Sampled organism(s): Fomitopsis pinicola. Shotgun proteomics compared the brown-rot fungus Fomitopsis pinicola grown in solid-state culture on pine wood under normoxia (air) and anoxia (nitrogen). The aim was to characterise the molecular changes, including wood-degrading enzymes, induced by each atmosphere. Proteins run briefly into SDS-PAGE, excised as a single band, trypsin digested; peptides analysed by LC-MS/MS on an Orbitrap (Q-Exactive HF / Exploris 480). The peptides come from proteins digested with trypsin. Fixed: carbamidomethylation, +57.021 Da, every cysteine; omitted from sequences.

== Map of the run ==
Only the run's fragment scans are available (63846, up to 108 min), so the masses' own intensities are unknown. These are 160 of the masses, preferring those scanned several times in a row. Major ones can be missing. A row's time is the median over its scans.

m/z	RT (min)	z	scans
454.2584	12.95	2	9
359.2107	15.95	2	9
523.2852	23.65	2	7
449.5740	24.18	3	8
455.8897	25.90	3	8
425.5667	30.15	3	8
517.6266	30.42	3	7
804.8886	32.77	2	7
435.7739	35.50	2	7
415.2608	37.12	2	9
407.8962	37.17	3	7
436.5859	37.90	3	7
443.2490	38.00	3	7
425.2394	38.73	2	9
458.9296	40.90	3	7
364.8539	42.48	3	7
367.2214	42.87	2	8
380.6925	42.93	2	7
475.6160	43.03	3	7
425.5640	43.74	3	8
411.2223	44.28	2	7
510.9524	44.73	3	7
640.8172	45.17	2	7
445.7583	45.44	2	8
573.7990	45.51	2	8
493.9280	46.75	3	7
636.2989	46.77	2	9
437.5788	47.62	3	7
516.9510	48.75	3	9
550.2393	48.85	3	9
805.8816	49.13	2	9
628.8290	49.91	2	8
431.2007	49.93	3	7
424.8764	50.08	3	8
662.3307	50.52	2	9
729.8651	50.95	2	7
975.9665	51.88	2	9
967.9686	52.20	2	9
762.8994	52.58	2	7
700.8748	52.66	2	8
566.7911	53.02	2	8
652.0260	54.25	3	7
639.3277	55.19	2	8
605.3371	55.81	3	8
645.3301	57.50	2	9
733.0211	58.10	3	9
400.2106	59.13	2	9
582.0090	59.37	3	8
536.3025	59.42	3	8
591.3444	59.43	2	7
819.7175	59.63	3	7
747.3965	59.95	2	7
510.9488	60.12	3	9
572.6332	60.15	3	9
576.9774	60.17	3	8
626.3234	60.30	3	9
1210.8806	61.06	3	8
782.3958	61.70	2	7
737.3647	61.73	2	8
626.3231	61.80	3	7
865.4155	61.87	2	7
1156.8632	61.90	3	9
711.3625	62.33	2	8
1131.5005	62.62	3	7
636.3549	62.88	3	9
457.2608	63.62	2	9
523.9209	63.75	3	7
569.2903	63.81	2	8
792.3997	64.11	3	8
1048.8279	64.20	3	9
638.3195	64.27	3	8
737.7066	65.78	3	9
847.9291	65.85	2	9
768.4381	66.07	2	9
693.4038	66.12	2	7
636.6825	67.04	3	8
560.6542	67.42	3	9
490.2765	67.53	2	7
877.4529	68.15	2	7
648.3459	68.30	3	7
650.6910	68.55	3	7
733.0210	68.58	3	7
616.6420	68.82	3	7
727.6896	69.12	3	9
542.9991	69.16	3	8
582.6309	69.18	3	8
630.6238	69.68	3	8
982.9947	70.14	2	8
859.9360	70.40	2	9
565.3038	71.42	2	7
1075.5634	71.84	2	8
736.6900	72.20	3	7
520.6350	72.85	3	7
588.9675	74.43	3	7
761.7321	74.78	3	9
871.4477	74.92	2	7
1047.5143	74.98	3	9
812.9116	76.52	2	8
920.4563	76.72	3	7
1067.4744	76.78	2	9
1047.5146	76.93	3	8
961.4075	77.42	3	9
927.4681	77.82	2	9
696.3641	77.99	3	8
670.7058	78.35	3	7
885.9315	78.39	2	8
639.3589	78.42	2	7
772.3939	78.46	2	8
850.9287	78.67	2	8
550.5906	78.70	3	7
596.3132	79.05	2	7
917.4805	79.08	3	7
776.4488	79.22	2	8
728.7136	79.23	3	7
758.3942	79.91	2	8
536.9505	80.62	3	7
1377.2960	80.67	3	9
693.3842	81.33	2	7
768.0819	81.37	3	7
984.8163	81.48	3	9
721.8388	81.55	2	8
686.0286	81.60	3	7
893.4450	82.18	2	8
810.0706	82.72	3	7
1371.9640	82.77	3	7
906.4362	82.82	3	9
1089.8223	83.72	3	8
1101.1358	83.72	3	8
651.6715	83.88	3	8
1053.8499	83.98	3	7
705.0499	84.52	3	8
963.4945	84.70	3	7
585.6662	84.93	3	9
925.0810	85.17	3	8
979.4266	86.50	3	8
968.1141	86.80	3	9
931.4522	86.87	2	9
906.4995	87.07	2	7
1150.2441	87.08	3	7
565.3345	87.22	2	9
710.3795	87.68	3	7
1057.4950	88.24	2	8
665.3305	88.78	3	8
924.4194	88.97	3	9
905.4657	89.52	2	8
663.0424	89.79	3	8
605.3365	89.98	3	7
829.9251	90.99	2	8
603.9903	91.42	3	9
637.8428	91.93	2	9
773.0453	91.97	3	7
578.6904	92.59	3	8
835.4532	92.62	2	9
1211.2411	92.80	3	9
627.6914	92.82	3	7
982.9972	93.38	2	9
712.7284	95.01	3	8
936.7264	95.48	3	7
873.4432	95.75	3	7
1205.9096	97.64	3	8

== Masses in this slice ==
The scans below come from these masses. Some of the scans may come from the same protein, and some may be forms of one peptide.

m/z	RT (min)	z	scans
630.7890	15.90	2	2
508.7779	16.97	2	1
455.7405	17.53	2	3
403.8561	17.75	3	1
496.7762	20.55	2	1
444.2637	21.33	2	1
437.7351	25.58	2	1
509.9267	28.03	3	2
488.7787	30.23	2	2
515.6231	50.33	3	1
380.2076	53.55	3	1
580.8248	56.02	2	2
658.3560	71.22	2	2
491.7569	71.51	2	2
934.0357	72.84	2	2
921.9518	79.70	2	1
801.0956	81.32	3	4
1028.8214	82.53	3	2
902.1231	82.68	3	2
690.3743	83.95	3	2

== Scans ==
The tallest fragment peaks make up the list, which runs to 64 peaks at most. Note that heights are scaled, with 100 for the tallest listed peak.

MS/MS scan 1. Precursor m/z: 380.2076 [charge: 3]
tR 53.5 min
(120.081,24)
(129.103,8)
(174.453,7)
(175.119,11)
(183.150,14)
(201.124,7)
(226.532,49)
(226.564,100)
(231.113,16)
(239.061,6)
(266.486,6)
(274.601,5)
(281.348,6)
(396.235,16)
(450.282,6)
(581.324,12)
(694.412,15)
Sequences that fit:
- EFAPLMFKR | 99%
Matched peaks:
(120.081,24) imm(F)
(129.103,8) ?
(174.453,7) ?
(175.119,11) y1
(183.150,14) ?
(201.124,7) ?
(226.532,49) ?
(226.564,100) ?
(231.113,16) ?
(239.061,6) ?
(266.486,6) ?
(274.601,5) ?
(281.348,6) ?
(396.235,16) y6²⁺
(450.282,6) y3
(581.324,12) y4
(694.412,15) y5

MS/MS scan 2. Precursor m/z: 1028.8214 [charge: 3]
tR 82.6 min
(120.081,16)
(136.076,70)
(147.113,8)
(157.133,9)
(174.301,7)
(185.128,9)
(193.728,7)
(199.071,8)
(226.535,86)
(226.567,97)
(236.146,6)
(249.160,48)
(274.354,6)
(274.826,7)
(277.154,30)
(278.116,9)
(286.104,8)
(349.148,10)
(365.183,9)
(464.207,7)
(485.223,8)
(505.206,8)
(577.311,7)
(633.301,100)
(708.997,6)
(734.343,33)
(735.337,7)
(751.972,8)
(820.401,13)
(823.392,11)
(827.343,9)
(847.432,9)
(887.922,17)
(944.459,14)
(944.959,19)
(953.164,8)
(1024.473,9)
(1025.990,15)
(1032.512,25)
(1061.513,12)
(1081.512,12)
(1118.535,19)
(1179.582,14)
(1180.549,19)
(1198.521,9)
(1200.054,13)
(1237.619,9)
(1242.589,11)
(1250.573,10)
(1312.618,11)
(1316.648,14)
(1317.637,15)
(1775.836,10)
Sequences that fit:
- LAGTEEGDTPDRVGYVLTEGGFGADMGLEK | 60%
Matched peaks:
(120.081,16) imm(F)
(136.076,70) imm(Y)
(147.113,8) y1
(157.133,9) a2
(174.301,7) ?
(185.128,9) b2
(193.728,7) ?
(199.071,8) ?
(226.535,86) ?
(226.567,97) ?
(236.146,6) ?
(249.160,48) ?
(274.354,6) ?
(274.826,7) ?
(277.154,30) ?
(278.116,9) ?
(286.104,8) ?
(349.148,10) ?
(365.183,9) ?
(464.207,7) ?
(485.223,8) ?
(505.206,8) ?
(577.311,7) y5
(633.301,100) ?
(708.997,6) ?
(734.343,33) ?
(735.337,7) ?
(751.972,8) ?
(820.401,13) y8
(823.392,11) ?
(827.343,9) ?
(847.432,9) ?
(887.922,17) ?
(944.459,14) ?
(944.959,19) ?
(953.164,8) ?
(1024.473,9) y10
(1025.990,15) ?
(1032.512,25) ?
(1061.513,12) ?
(1081.512,12) y11
(1118.535,19) ?
(1179.582,14) ?
(1180.549,19) ?
(1198.521,9) ?
(1200.054,13) ?
(1237.619,9) ?
(1242.589,11) y24²⁺
(1250.573,10) ?
(1312.618,11) ?
(1316.648,14) ?
(1317.637,15) ?
(1775.836,10) ?

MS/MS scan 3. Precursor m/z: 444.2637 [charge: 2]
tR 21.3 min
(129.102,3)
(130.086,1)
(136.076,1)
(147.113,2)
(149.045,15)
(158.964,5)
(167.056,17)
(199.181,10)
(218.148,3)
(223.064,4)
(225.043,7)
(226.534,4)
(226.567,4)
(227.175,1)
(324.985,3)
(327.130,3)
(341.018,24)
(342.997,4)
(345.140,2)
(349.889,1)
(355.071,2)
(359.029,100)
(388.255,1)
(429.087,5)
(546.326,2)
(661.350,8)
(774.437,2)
Sequences that fit:
- IIDGTAVAK | 90%
Matched peaks:
(129.102,3) y1-H2O
(130.086,1) y1-NH3
(136.076,1) ?
(147.113,2) y1
(149.045,15) ?
(158.964,5) ?
(167.056,17) ?
(199.181,10) a2
(218.148,3) y2
(223.064,4) ?
(225.043,7) ?
(226.534,4) ?
(226.567,4) ?
(227.175,1) b2
(324.985,3) ?
(327.130,3) ?
(341.018,24) ?
(342.997,4) ?
(345.140,2) ?
(349.889,1) ?
(355.071,2) ?
(359.029,100) ?
(388.255,1) y4
(429.087,5) ?
(546.326,2) y6
(661.350,8) y7
(774.437,2) y8

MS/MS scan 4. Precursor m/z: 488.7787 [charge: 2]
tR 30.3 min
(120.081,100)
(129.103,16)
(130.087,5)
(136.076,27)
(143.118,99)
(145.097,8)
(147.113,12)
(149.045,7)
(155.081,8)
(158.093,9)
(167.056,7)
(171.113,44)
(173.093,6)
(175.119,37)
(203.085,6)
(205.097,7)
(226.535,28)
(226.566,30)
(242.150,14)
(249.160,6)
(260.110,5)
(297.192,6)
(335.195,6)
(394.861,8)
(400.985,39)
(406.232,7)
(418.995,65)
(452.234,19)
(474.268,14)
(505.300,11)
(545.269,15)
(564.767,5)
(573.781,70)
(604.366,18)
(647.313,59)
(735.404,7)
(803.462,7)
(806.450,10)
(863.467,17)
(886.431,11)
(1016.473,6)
Sequences that fit:
- LGAMVVATSK | 99%
Matched peaks:
(120.081,100) ?
(129.103,16) y1-H2O
(130.087,5) y1-NH3
(136.076,27) ?
(143.118,99) a2
(145.097,8) ?
(147.113,12) y1
(149.045,7) ?
(155.081,8) ?
(158.093,9) ?
(167.056,7) ?
(171.113,44) b2
(173.093,6) ?
(175.119,37) ?
(203.085,6) ?
(205.097,7) ?
(226.535,28) ?
(226.566,30) ?
(242.150,14) b3
(249.160,6) ?
(260.110,5) ?
(297.192,6) ?
(335.195,6) y3
(394.861,8) ?
(400.985,39) ?
(406.232,7) y4
(418.995,65) ?
(452.234,19) ?
(474.268,14) ?
(505.300,11) y5
(545.269,15) ?
(564.767,5) ?
(573.781,70) ?
(604.366,18) y6
(647.313,59) ?
(735.404,7) y7
(803.462,7) ?
(806.450,10) y8
(863.467,17) y9
(886.431,11) ?
(1016.473,6) ?

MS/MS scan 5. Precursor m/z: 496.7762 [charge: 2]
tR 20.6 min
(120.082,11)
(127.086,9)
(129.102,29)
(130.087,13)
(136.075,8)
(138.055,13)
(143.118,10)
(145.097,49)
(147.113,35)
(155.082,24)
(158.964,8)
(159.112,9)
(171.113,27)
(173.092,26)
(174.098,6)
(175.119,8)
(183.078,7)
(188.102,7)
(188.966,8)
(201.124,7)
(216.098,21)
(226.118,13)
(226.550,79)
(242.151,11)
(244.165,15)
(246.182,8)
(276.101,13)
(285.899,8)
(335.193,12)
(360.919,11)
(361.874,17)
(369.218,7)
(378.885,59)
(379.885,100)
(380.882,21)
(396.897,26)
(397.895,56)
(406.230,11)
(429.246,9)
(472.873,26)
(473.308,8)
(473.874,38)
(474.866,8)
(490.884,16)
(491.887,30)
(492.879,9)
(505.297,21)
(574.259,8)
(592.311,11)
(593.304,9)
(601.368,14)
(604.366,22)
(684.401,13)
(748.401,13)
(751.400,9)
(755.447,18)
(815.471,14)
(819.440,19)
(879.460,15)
Compared with scan 4, this peptide measures about 16.00 Da heavier. Shared peaks include that scan's b2, b3, y1, y3, y4, y5 and y6. Shifted by that mass: scan 4's y7 to 751.400, y9 to 879.460.
Sequences that fit:
- LGAM[Oxidation]VVATSK | 99%
Matched peaks:
(120.082,11) ?
(127.086,9) ?
(129.102,29) y1-H2O
(130.087,13) y1-NH3
(136.075,8) ?
(138.055,13) ?
(143.118,10) a2
(145.097,49) ?
(147.113,35) y1
(155.082,24) ?
(158.964,8) ?
(159.112,9) ?
(171.113,27) b2
(173.092,26) ?
(174.098,6) ?
(175.119,8) ?
(183.078,7) ?
(188.102,7) ?
(188.966,8) ?
(201.124,7) ?
(216.098,21) ?
(226.118,13) ?
(226.550,79) ?
(242.151,11) b3
(244.165,15) ?
(246.182,8) ?
(276.101,13) ?
(285.899,8) ?
(335.193,12) y3
(360.919,11) ?
(361.874,17) ?
(369.218,7) ?
(378.885,59) ?
(379.885,100) ?
(380.882,21) ?
(396.897,26) ?
(397.895,56) ?
(406.230,11) y4
(429.246,9) ?
(472.873,26) ?
(473.308,8) ?
(473.874,38) ?
(474.866,8) ?
(490.884,16) ?
(491.887,30) ?
(492.879,9) ?
(505.297,21) y5
(574.259,8) ?
(592.311,11) ?
(593.304,9) ?
(601.368,14) ?
(604.366,22) y6
(684.401,13) ?
(748.401,13) ?
(751.400,9) y7
(755.447,18) ?
(815.471,14) ?
(819.440,19) ?
(879.460,15) y9
Likely co-fragmented peptide: ATAM[Oxidation]QNLVK [z=2] - b2 173.092, y2 246.182, y4 473.308, y5 601.368, y6 748.401, y7 819.440

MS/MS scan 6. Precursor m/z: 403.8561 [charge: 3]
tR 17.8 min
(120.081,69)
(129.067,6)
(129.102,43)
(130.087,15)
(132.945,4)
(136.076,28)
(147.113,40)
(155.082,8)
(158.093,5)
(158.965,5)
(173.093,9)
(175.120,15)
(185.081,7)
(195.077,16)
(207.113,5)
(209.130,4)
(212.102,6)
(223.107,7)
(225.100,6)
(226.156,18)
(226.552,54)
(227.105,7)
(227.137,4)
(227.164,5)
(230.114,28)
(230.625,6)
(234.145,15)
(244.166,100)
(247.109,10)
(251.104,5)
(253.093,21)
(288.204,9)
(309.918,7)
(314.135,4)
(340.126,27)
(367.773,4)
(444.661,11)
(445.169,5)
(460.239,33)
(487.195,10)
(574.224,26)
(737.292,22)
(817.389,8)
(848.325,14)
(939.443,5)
Sequences that fit:
- TQYSFSHDPK | 90%
Matched peaks:
(120.081,69) imm(F)
(129.067,6) ?
(129.102,43) y1-H2O
(130.087,15) y1-NH3
(132.945,4) ?
(136.076,28) imm(Y)
(147.113,40) y1
(155.082,8) ?
(158.093,5) ?
(158.965,5) ?
(173.093,9) ?
(175.120,15) ?
(185.081,7) ?
(195.077,16) ?
(207.113,5) ?
(209.130,4) ?
(212.102,6) b2-H2O
(223.107,7) ?
(225.100,6) ?
(226.156,18) y2-H2O
(226.552,54) ?
(227.105,7) ?
(227.137,4) y2-NH3
(227.164,5) ?
(230.114,28) b2
(230.625,6) ?
(234.145,15) ?
(244.166,100) y2
(247.109,10) ?
(251.104,5) ?
(253.093,21) ?
(288.204,9) ?
(309.918,7) ?
(314.135,4) ?
(340.126,27) int(SHD)
(367.773,4) ?
(444.661,11) ?
(445.169,5) ?
(460.239,33) ?
(487.195,10) int(FSHD)
(574.224,26) ?
(737.292,22) ?
(817.389,8) y7
(848.325,14) ?
(939.443,5) ?

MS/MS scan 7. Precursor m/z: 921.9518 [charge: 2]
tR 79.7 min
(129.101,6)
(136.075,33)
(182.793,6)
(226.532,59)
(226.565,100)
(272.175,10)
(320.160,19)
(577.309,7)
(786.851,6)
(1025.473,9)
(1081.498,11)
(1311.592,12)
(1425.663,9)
Sequences that fit:
- VGYVLTEGGFGADMGLEK | 60%
Matched peaks:
(129.101,6) a2
(136.075,33) imm(Y)
(182.793,6) ?
(226.532,59) ?
(226.565,100) ?
(272.175,10) ?
(320.160,19) b3
(577.309,7) y5
(786.851,6) ?
(1025.473,9) ?
(1081.498,11) y11
(1311.592,12) y13
(1425.663,9) ?

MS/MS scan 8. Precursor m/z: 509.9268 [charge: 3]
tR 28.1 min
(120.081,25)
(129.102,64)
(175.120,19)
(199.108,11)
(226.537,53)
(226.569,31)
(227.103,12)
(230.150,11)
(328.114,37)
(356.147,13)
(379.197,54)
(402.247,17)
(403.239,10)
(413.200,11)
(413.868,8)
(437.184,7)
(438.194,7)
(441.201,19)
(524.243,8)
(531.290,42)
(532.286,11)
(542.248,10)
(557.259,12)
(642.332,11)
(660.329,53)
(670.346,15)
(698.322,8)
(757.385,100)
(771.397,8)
Sequences that fit:
- TKPDDLTPEEINR | 99%
Matched peaks:
(120.081,25) ?
(129.102,64) ?
(175.120,19) y1
(199.108,11) int(TP)
(226.537,53) ?
(226.569,31) ?
(227.103,12) int(PE)
(230.150,11) b2
(328.114,37) int(PDD)
(356.147,13) int(PEE)
(379.197,54) y6²⁺
(402.247,17) y3
(403.239,10) ?
(413.200,11) ?
(413.868,8) ?
(437.184,7) ?
(438.194,7) ?
(441.201,19) int(PDDL)
(524.243,8) ?
(531.290,42) y4
(532.286,11) ?
(542.248,10) int(PDDLT)
(557.259,12) b5
(642.332,11) ?
(660.329,53) y5
(670.346,15) b6
(698.322,8) ?
(757.385,100) y6
(771.397,8) b7

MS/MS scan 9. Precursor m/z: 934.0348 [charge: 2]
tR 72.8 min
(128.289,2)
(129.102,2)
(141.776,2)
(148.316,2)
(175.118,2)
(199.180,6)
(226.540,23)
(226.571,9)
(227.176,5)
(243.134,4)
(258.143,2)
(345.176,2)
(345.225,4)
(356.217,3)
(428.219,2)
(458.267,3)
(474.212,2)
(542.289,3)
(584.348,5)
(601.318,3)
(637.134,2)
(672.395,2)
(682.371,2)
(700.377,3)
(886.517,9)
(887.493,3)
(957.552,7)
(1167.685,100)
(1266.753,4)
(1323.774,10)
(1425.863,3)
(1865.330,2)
Sequences that fit:
- LLESTGVPIAGSQAVVLGR | 99%
Matched peaks:
(128.289,2) ?
(129.102,2) ?
(141.776,2) ?
(148.316,2) ?
(175.118,2) y1
(199.180,6) a2
(226.540,23) ?
(226.571,9) ?
(227.176,5) b2
(243.134,4) int(LE)
(258.143,2) int(TGV)
(345.176,2) int(STGV)
(345.225,4) y3
(356.217,3) b3
(428.219,2) ?
(458.267,3) ?
(474.212,2) ?
(542.289,3) ?
(584.348,5) y12²⁺
(601.318,3) b6
(637.134,2) ?
(672.395,2) a7
(682.371,2) b7-H2O
(700.377,3) b7
(886.517,9) y9
(887.493,3) ?
(957.552,7) y10
(1167.685,100) y12
(1266.753,4) y13
(1323.774,10) y14
(1425.863,3) ?
(1865.330,2) ?

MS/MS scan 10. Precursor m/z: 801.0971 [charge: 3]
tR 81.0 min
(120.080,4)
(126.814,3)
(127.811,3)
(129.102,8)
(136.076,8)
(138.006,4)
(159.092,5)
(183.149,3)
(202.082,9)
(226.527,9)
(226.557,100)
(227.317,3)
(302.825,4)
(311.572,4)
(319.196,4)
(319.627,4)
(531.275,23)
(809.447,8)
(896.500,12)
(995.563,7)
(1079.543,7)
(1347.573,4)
Sequences that fit:
- GSWLKPGAVVIDVGTNYIPDATK | 60%
Matched peaks:
(120.080,4) ?
(126.814,3) ?
(127.811,3) ?
(129.102,8) y1-H2O
(136.076,8) imm(Y)
(138.006,4) ?
(159.092,5) imm(W)
(183.149,3) ?
(202.082,9) ?
(226.527,9) ?
(226.557,100) ?
(227.317,3) ?
(302.825,4) ?
(311.572,4) ?
(319.196,4) y3
(319.627,4) ?
(531.275,23) y5
(809.447,8) ?
(896.500,12) b9
(995.563,7) b10
(1079.543,7) ?
(1347.573,4) ?

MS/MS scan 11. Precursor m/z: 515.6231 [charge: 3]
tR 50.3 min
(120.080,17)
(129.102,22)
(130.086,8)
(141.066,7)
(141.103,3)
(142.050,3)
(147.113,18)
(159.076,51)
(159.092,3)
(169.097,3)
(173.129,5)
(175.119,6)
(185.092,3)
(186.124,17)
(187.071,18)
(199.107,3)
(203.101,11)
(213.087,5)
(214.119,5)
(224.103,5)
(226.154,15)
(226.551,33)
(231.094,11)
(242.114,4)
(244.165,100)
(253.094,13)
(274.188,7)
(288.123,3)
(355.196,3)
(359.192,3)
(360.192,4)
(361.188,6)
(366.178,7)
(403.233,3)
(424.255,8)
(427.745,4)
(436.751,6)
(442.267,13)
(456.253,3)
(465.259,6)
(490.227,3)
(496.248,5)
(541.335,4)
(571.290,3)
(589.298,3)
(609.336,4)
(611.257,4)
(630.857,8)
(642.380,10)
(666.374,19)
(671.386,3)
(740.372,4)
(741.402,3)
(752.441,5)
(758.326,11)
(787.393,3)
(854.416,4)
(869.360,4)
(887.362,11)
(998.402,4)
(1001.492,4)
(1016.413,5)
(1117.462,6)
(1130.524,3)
Sequences that fit:
- NVASGFTVPIREVR | 90%
Matched peaks:
(120.080,17) imm(F)
(129.102,22) ?
(130.086,8) ?
(141.066,7) ?
(141.103,3) ?
(142.050,3) ?
(147.113,18) ?
(159.076,51) ?
(159.092,3) ?
(169.097,3) ?
(173.129,5) ?
(175.119,6) y1
(185.092,3) ?
(186.124,17) a2
(187.071,18) ?
(199.107,3) ?
(203.101,11) ?
(213.087,5) ?
(214.119,5) b2
(224.103,5) ?
(226.154,15) ?
(226.551,33) ?
(231.094,11) ?
(242.114,4) ?
(244.165,100) ?
(253.094,13) ?
(274.188,7) y2
(288.123,3) ?
(355.196,3) ?
(359.192,3) ?
(360.192,4) ?
(361.188,6) ?
(366.178,7) ?
(403.233,3) y3
(424.255,8) ?
(427.745,4) ?
(436.751,6) ?
(442.267,13) ?
(456.253,3) ?
(465.259,6) ?
(490.227,3) ?
(496.248,5) ?
(541.335,4) ?
(571.290,3) ?
(589.298,3) ?
(609.336,4) ?
(611.257,4) ?
(630.857,8) y11²⁺
(642.380,10) ?
(666.374,19) y12²⁺
(671.386,3) ?
(740.372,4) ?
(741.402,3) ?
(752.441,5) y6-NH3
(758.326,11) ?
(787.393,3) ?
(854.416,4) ?
(869.360,4) ?
(887.362,11) ?
(998.402,4) ?
(1001.492,4) ?
(1016.413,5) ?
(1117.462,6) ?
(1130.524,3) ?
Likely co-fragmented peptide: DATEEFNMLHDPK [z=3] - y1 147.113, b2 187.071, y2 244.165, y3 359.192, y4 496.248, y5 609.336, y6 740.372, y7 854.416, y8 1001.492, y9 1130.524

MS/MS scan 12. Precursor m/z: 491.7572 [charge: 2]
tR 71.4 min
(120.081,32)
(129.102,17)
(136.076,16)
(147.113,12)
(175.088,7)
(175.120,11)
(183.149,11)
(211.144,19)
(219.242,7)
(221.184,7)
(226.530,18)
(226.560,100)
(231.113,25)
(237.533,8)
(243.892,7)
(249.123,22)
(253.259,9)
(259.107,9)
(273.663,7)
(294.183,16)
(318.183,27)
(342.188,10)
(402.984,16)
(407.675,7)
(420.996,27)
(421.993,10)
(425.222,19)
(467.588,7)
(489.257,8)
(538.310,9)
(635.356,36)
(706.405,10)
Compared with scan 1, the neutral mass is about 156.10 Da lighter. Moved by the same mass, divided by the ion's charge: scan 1's y3 to 294.183 (y2 here), y4 to 425.222 (y3 here), y5 to 538.310 (y4 here), y6²⁺ to 318.183 (y5²⁺ here).
Sequences that fit:
- EFAPLMFK | 99%
Matched peaks:
(120.081,32) imm(F)
(129.102,17) y1-H2O
(136.076,16) ?
(147.113,12) y1
(175.088,7) ?
(175.120,11) ?
(183.149,11) ?
(211.144,19) ?
(219.242,7) ?
(221.184,7) ?
(226.530,18) ?
(226.560,100) ?
(231.113,25) ?
(237.533,8) ?
(243.892,7) ?
(249.123,22) a2
(253.259,9) ?
(259.107,9) b2-H2O
(273.663,7) ?
(294.183,16) y2
(318.183,27) y5²⁺
(342.188,10) int(PLM)
(402.984,16) ?
(407.675,7) ?
(420.996,27) ?
(421.993,10) ?
(425.222,19) y3
(467.588,7) ?
(489.257,8) int(PLMF)
(538.310,9) y4
(635.356,36) y5
(706.405,10) y6

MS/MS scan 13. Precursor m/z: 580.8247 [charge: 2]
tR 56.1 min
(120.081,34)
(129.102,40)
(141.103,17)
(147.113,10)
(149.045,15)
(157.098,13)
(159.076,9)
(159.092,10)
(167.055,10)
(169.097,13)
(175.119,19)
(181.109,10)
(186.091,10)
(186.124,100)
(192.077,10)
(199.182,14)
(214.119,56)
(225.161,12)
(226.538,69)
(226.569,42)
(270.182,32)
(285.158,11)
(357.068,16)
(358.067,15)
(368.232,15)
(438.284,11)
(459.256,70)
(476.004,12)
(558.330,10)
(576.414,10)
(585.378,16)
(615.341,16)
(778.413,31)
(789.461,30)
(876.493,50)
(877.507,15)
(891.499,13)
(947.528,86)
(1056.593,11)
Sequences that fit:
- NVASGFTVPIR | 99%
Matched peaks:
(120.081,34) imm(F)
(129.102,40) ?
(141.103,17) ?
(147.113,10) ?
(149.045,15) ?
(157.098,13) ?
(159.076,9) int(AS)
(159.092,10) ?
(167.055,10) ?
(169.097,13) ?
(175.119,19) y1
(181.109,10) ?
(186.091,10) ?
(186.124,100) a2
(192.077,10) ?
(199.182,14) ?
(214.119,56) b2
(225.161,12) ?
(226.538,69) ?
(226.569,42) ?
(270.182,32) ?
(285.158,11) b3
(357.068,16) ?
(358.067,15) ?
(368.232,15) y3-NH3
(438.284,11) ?
(459.256,70) ?
(476.004,12) ?
(558.330,10) ?
(576.414,10) ?
(585.378,16) y5
(615.341,16) ?
(778.413,31) ?
(789.461,30) y7
(876.493,50) y8
(877.507,15) ?
(891.499,13) ?
(947.528,86) y9
(1056.593,11) ?

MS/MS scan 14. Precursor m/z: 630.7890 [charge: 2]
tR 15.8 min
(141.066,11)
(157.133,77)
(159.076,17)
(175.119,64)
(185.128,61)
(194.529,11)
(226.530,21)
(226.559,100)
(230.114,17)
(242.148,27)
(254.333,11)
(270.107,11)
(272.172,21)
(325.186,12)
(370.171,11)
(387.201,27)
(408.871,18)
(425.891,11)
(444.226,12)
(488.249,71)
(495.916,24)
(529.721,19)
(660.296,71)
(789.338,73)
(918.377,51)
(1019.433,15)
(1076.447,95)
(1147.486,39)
Sequences that fit:
- LAGTEEGDTPDR | 99%
Matched peaks:
(141.066,11) int(GT-H2O)
(157.133,77) a2
(159.076,17) int(GT)
(175.119,64) y1
(185.128,61) b2
(194.529,11) ?
(226.530,21) ?
(226.559,100) ?
(230.114,17) int(AGT)
(242.148,27) b3
(254.333,11) ?
(270.107,11) ?
(272.172,21) ?
(325.186,12) b4-H2O
(370.171,11) y3-NH3
(387.201,27) y3
(408.871,18) ?
(425.891,11) ?
(444.226,12) ?
(488.249,71) y4
(495.916,24) ?
(529.721,19) y10-H2O²⁺
(660.296,71) y6
(789.338,73) y7
(918.377,51) y8
(1019.433,15) y9
(1076.447,95) y10
(1147.486,39) y11

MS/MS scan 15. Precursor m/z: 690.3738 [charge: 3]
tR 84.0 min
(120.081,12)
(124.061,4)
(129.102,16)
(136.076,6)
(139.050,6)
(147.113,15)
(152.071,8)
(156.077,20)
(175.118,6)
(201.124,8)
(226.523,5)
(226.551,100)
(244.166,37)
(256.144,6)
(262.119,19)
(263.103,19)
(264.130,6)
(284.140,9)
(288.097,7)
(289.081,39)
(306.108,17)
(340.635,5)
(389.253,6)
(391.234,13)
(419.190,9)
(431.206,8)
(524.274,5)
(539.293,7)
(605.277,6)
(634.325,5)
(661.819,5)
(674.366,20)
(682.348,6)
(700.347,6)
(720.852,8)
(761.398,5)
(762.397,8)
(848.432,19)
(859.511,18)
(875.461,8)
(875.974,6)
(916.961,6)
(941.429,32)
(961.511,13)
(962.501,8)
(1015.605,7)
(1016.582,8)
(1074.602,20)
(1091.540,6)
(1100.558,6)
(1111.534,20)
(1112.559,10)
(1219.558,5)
Sequences that fit:
- RGEPVTADDIGVGGALAVLMK | 90%
Matched peaks:
(120.081,12) ?
(124.061,4) ?
(129.102,16) y1-H2O
(136.076,6) ?
(139.050,6) ?
(147.113,15) y1
(152.071,8) ?
(156.077,20) ?
(175.118,6) ?
(201.124,8) ?
(226.523,5) ?
(226.551,100) ?
(244.166,37) ?
(256.144,6) ?
(262.119,19) ?
(263.103,19) ?
(264.130,6) ?
(284.140,9) ?
(288.097,7) ?
(289.081,39) ?
(306.108,17) ?
(340.635,5) ?
(389.253,6) ?
(391.234,13) y3
(419.190,9) ?
(431.206,8) ?
(524.274,5) ?
(539.293,7) b5
(605.277,6) ?
(634.325,5) b13²⁺
(661.819,5) ?
(674.366,20) ?
(682.348,6) ?
(700.347,6) ?
(720.852,8) ?
(761.398,5) ?
(762.397,8) ?
(848.432,19) ?
(859.511,18) y9
(875.461,8) ?
(875.974,6) ?
(916.961,6) ?
(941.429,32) b9
(961.511,13) ?
(962.501,8) ?
(1015.605,7) y11
(1016.582,8) ?
(1074.602,20) ?
(1091.540,6) ?
(1100.558,6) ?
(1111.534,20) b11
(1112.559,10) ?
(1219.558,5) ?

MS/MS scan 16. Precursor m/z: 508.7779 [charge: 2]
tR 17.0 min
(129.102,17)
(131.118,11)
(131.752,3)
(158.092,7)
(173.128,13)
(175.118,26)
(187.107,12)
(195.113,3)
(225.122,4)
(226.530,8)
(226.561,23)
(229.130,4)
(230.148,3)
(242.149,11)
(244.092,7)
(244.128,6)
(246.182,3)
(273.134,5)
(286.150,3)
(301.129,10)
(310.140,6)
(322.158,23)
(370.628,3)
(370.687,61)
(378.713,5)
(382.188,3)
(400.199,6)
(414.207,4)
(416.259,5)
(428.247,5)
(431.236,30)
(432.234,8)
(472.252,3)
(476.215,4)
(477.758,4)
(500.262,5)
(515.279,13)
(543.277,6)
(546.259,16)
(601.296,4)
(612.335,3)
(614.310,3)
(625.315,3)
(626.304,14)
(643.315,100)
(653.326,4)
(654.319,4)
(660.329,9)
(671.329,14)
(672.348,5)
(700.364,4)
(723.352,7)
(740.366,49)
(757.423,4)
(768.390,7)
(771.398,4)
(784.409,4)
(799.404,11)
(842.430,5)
Sequences that fit:
- SIRDEVAAR | 99%
Matched peaks:
(129.102,17) ?
(131.118,11) ?
(131.752,3) ?
(158.092,7) y1-NH3
(173.128,13) a2
(175.118,26) y1
(187.107,12) ?
(195.113,3) ?
(225.122,4) ?
(226.530,8) ?
(226.561,23) ?
(229.130,4) y2-NH3
(230.148,3) ?
(242.149,11) int(VAA)
(244.092,7) ?
(244.128,6) ?
(246.182,3) ?
(273.134,5) ?
(286.150,3) ?
(301.129,10) ?
(310.140,6) ?
(322.158,23) y6-NH3²⁺
(370.628,3) ?
(370.687,61) ?
(378.713,5) ?
(382.188,3) ?
(400.199,6) y7-NH3²⁺
(414.207,4) ?
(416.259,5) y4
(428.247,5) ?
(431.236,30) ?
(432.234,8) ?
(472.252,3) b4
(476.215,4) ?
(477.758,4) ?
(500.262,5) p-NH3²⁺
(515.279,13) ?
(543.277,6) ?
(546.259,16) ?
(601.296,4) b5
(612.335,3) ?
(614.310,3) ?
(625.315,3) ?
(626.304,14) ?
(643.315,100) y6-NH3
(653.326,4) ?
(654.319,4) ?
(660.329,9) y6
(671.329,14) ?
(672.348,5) ?
(700.364,4) b6
(723.352,7) ?
(740.366,49) ?
(757.423,4) ?
(768.390,7) ?
(771.398,4) b7
(784.409,4) ?
(799.404,11) y7-NH3
(842.430,5) b8

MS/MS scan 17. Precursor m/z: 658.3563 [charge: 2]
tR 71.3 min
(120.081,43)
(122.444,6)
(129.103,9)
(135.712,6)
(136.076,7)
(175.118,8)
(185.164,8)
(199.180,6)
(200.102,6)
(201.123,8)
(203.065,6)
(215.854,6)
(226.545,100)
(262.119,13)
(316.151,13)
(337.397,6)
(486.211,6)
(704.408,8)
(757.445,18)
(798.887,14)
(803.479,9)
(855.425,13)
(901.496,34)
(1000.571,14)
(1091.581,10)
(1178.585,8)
Sequences that fit:
- SDIVGSPVAAMLR | 90%
Matched peaks:
(120.081,43) ?
(122.444,6) ?
(129.103,9) ?
(135.712,6) ?
(136.076,7) ?
(175.118,8) y1
(185.164,8) ?
(199.180,6) ?
(200.102,6) ?
(201.123,8) ?
(203.065,6) b2
(215.854,6) ?
(226.545,100) ?
(262.119,13) ?
(316.151,13) b3
(337.397,6) ?
(486.211,6) ?
(704.408,8) ?
(757.445,18) y7
(798.887,14) ?
(803.479,9) ?
(855.425,13) ?
(901.496,34) y9
(1000.571,14) y10
(1091.581,10) ?
(1178.585,8) ?

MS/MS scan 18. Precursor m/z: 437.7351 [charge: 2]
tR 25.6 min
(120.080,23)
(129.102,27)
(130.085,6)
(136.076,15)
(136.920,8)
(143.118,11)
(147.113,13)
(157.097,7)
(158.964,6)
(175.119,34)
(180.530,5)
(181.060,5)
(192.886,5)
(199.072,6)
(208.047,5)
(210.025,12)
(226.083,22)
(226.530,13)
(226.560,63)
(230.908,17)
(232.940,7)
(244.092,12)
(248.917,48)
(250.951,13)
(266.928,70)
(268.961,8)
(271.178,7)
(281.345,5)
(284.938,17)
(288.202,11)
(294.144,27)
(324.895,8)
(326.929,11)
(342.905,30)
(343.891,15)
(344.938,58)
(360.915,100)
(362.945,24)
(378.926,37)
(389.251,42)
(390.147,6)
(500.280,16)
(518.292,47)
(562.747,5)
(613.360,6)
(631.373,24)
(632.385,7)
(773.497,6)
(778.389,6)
Sequences that fit:
- ENLETLR | 99%
Matched peaks:
(120.080,23) ?
(129.102,27) ?
(130.085,6) ?
(136.076,15) ?
(136.920,8) ?
(143.118,11) ?
(147.113,13) ?
(157.097,7) ?
(158.964,6) ?
(175.119,34) y1
(180.530,5) ?
(181.060,5) ?
(192.886,5) ?
(199.072,6) ?
(208.047,5) ?
(210.025,12) ?
(226.083,22) b2-H2O
(226.530,13) ?
(226.560,63) ?
(230.908,17) ?
(232.940,7) ?
(244.092,12) b2
(248.917,48) ?
(250.951,13) ?
(266.928,70) ?
(268.961,8) ?
(271.178,7) y2-NH3
(281.345,5) ?
(284.938,17) ?
(288.202,11) y2
(294.144,27) ?
(324.895,8) ?
(326.929,11) ?
(342.905,30) ?
(343.891,15) ?
(344.938,58) ?
(360.915,100) ?
(362.945,24) ?
(378.926,37) ?
(389.251,42) y3
(390.147,6) ?
(500.280,16) y4-H2O
(518.292,47) y4
(562.747,5) ?
(613.360,6) y5-H2O
(631.373,24) y5
(632.385,7) ?
(773.497,6) ?
(778.389,6) ?

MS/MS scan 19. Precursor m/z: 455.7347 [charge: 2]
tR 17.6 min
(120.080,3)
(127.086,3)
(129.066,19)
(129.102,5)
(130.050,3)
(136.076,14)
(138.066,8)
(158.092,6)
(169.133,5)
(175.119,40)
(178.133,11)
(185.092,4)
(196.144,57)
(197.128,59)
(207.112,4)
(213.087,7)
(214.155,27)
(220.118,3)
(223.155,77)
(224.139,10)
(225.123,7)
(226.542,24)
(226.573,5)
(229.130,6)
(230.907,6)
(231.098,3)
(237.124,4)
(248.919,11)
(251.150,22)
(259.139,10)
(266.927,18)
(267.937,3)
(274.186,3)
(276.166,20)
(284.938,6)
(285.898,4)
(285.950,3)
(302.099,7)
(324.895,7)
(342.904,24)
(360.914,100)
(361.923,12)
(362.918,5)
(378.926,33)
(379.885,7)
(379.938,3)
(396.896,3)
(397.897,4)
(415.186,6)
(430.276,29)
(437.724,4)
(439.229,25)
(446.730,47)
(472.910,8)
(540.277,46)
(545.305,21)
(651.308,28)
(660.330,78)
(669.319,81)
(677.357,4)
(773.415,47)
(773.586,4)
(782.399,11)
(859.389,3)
Sequences that fit:
- QIETYTR | 99%
Matched peaks:
(120.080,3) ?
(127.086,3) ?
(129.066,19) ?
(129.102,5) ?
(130.050,3) ?
(136.076,14) imm(Y)
(138.066,8) ?
(158.092,6) y1-NH3
(169.133,5) ?
(175.119,40) y1
(178.133,11) ?
(185.092,4) ?
(196.144,57) ?
(197.128,59) ?
(207.112,4) ?
(213.087,7) ?
(214.155,27) a2
(220.118,3) ?
(223.155,77) ?
(224.139,10) b2-H2O
(225.123,7) b2-NH3
(226.542,24) ?
(226.573,5) ?
(229.130,6) ?
(230.907,6) ?
(231.098,3) ?
(237.124,4) ?
(248.919,11) ?
(251.150,22) ?
(259.139,10) y2-NH3
(266.927,18) ?
(267.937,3) ?
(274.186,3) ?
(276.166,20) y2
(284.938,6) ?
(285.898,4) ?
(285.950,3) ?
(302.099,7) ?
(324.895,7) ?
(342.904,24) ?
(360.914,100) ?
(361.923,12) ?
(362.918,5) ?
(378.926,33) ?
(379.885,7) ?
(379.938,3) ?
(396.896,3) ?
(397.897,4) ?
(415.186,6) ?
(430.276,29) ?
(437.724,4) ?
(439.229,25) y3
(446.730,47) p-H2O²⁺
(472.910,8) ?
(540.277,46) y4
(545.305,21) ?
(651.308,28) y5-H2O
(660.330,78) ?
(669.319,81) y5
(677.357,4) ?
(773.415,47) ?
(773.586,4) ?
(782.399,11) y6
(859.389,3) ?

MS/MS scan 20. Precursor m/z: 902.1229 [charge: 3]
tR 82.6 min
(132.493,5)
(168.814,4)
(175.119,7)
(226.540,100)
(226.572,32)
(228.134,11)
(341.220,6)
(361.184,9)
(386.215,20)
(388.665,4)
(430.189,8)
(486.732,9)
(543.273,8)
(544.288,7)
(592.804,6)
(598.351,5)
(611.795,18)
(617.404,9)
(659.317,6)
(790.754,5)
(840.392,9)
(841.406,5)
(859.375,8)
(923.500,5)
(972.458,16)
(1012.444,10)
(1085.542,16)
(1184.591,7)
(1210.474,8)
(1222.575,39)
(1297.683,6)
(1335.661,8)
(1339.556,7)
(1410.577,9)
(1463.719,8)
Sequences that fit:
- LNDDQSVSGILVQLPLGDHVGADGER | 90%
Matched peaks:
(132.493,5) ?
(168.814,4) ?
(175.119,7) y1
(226.540,100) ?
(226.572,32) ?
(228.134,11) b2
(341.220,6) int(LVQ)
(361.184,9) y3
(386.215,20) ?
(388.665,4) ?
(430.189,8) int(DQSV)
(486.732,9) ?
(543.273,8) ?
(544.288,7) ?
(592.804,6) ?
(598.351,5) ?
(611.795,18) y12²⁺
(617.404,9) ?
(659.317,6) ?
(790.754,5) ?
(840.392,9) y8
(841.406,5) ?
(859.375,8) b8
(923.500,5) y18²⁺
(972.458,16) ?
(1012.444,10) y10
(1085.542,16) ?
(1184.591,7) ?
(1210.474,8) ?
(1222.575,39) y12
(1297.683,6) ?
(1335.661,8) y13
(1339.556,7) ?
(1410.577,9) ?
(1463.719,8) y14

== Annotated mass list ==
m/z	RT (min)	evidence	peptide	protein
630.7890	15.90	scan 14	LAGTEEGDTPDR	C-1-tetrahydrofolate synthase, cytoplasmic (S8DZW3)
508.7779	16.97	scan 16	SIRDEVAAR	C-1-tetrahydrofolate synthase, cytoplasmic (S8DZW3)
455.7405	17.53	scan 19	QIETYTR	C-1-tetrahydrofolate synthase, cytoplasmic (S8DZW3)
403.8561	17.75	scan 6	TQYSFSHDPK	C-1-tetrahydrofolate synthase, cytoplasmic (S8DZW3)
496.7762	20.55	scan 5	LGAM[Oxidation]VVATSK	C-1-tetrahydrofolate synthase, cytoplasmic (S8DZW3)
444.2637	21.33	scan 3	IIDGTAVAK	C-1-tetrahydrofolate synthase, cytoplasmic (S8DZW3)
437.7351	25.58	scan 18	ENLETLR	C-1-tetrahydrofolate synthase, cytoplasmic (S8DZW3)
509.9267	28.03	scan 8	TKPDDLTPEEINR	C-1-tetrahydrofolate synthase, cytoplasmic (S8DZW3)
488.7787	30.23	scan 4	LGAMVVATSK	C-1-tetrahydrofolate synthase, cytoplasmic (S8DZW3)
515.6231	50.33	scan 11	NVASGFTVPIREVR	C-1-tetrahydrofolate synthase, cytoplasmic (S8DZW3)
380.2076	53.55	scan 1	EFAPLMFKR	C-1-tetrahydrofolate synthase, cytoplasmic (S8DZW3)
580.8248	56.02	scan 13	NVASGFTVPIR	C-1-tetrahydrofolate synthase, cytoplasmic (S8DZW3)
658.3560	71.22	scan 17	SDIVGSPVAAMLR	C-1-tetrahydrofolate synthase, cytoplasmic (S8DZW3)
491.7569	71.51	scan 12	EFAPLMFK	C-1-tetrahydrofolate synthase, cytoplasmic (S8DZW3)
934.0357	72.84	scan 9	LLESTGVPIAGSQAVVLGR	C-1-tetrahydrofolate synthase, cytoplasmic (S8DZW3)
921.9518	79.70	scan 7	VGYVLTEGGFGADMGLEK (uncertain)	C-1-tetrahydrofolate synthase, cytoplasmic (S8DZW3), if the peptide is right
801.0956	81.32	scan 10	GSWLKPGAVVIDVGTNYIPDATK (uncertain)	C-1-tetrahydrofolate synthase, cytoplasmic (S8DZW3), if the peptide is right
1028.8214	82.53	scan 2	LAGTEEGDTPDRVGYVLTEGGFGADMGLEK (uncertain)	C-1-tetrahydrofolate synthase, cytoplasmic (S8DZW3), if the peptide is right
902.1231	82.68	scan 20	LNDDQSVSGILVQLPLGDHVGADGER	C-1-tetrahydrofolate synthase, cytoplasmic (S8DZW3)
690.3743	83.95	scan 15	RGEPVTADDIGVGGALAVLMK	C-1-tetrahydrofolate synthase, cytoplasmic (S8DZW3)

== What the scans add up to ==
- Scans 1, 3, 4, 5, 6, 8, 9, 11, 12, 13, 14, 15, 16, 17, 18, 19 and 20: 16 peptides of C-1-tetrahydrofolate synthase, cytoplasmic (FOMPIDRAFT_1126251, S8DZW3, Fomitopsis schrenkii). These scans cover residues 10-27, 92-117, 160-191, 491-499, 508-520, 589-619, 661-672, 737-743, 859-865, 878-887 and 890-903 of its 946 residues. Scans 2, 7 and 10 may belong here too.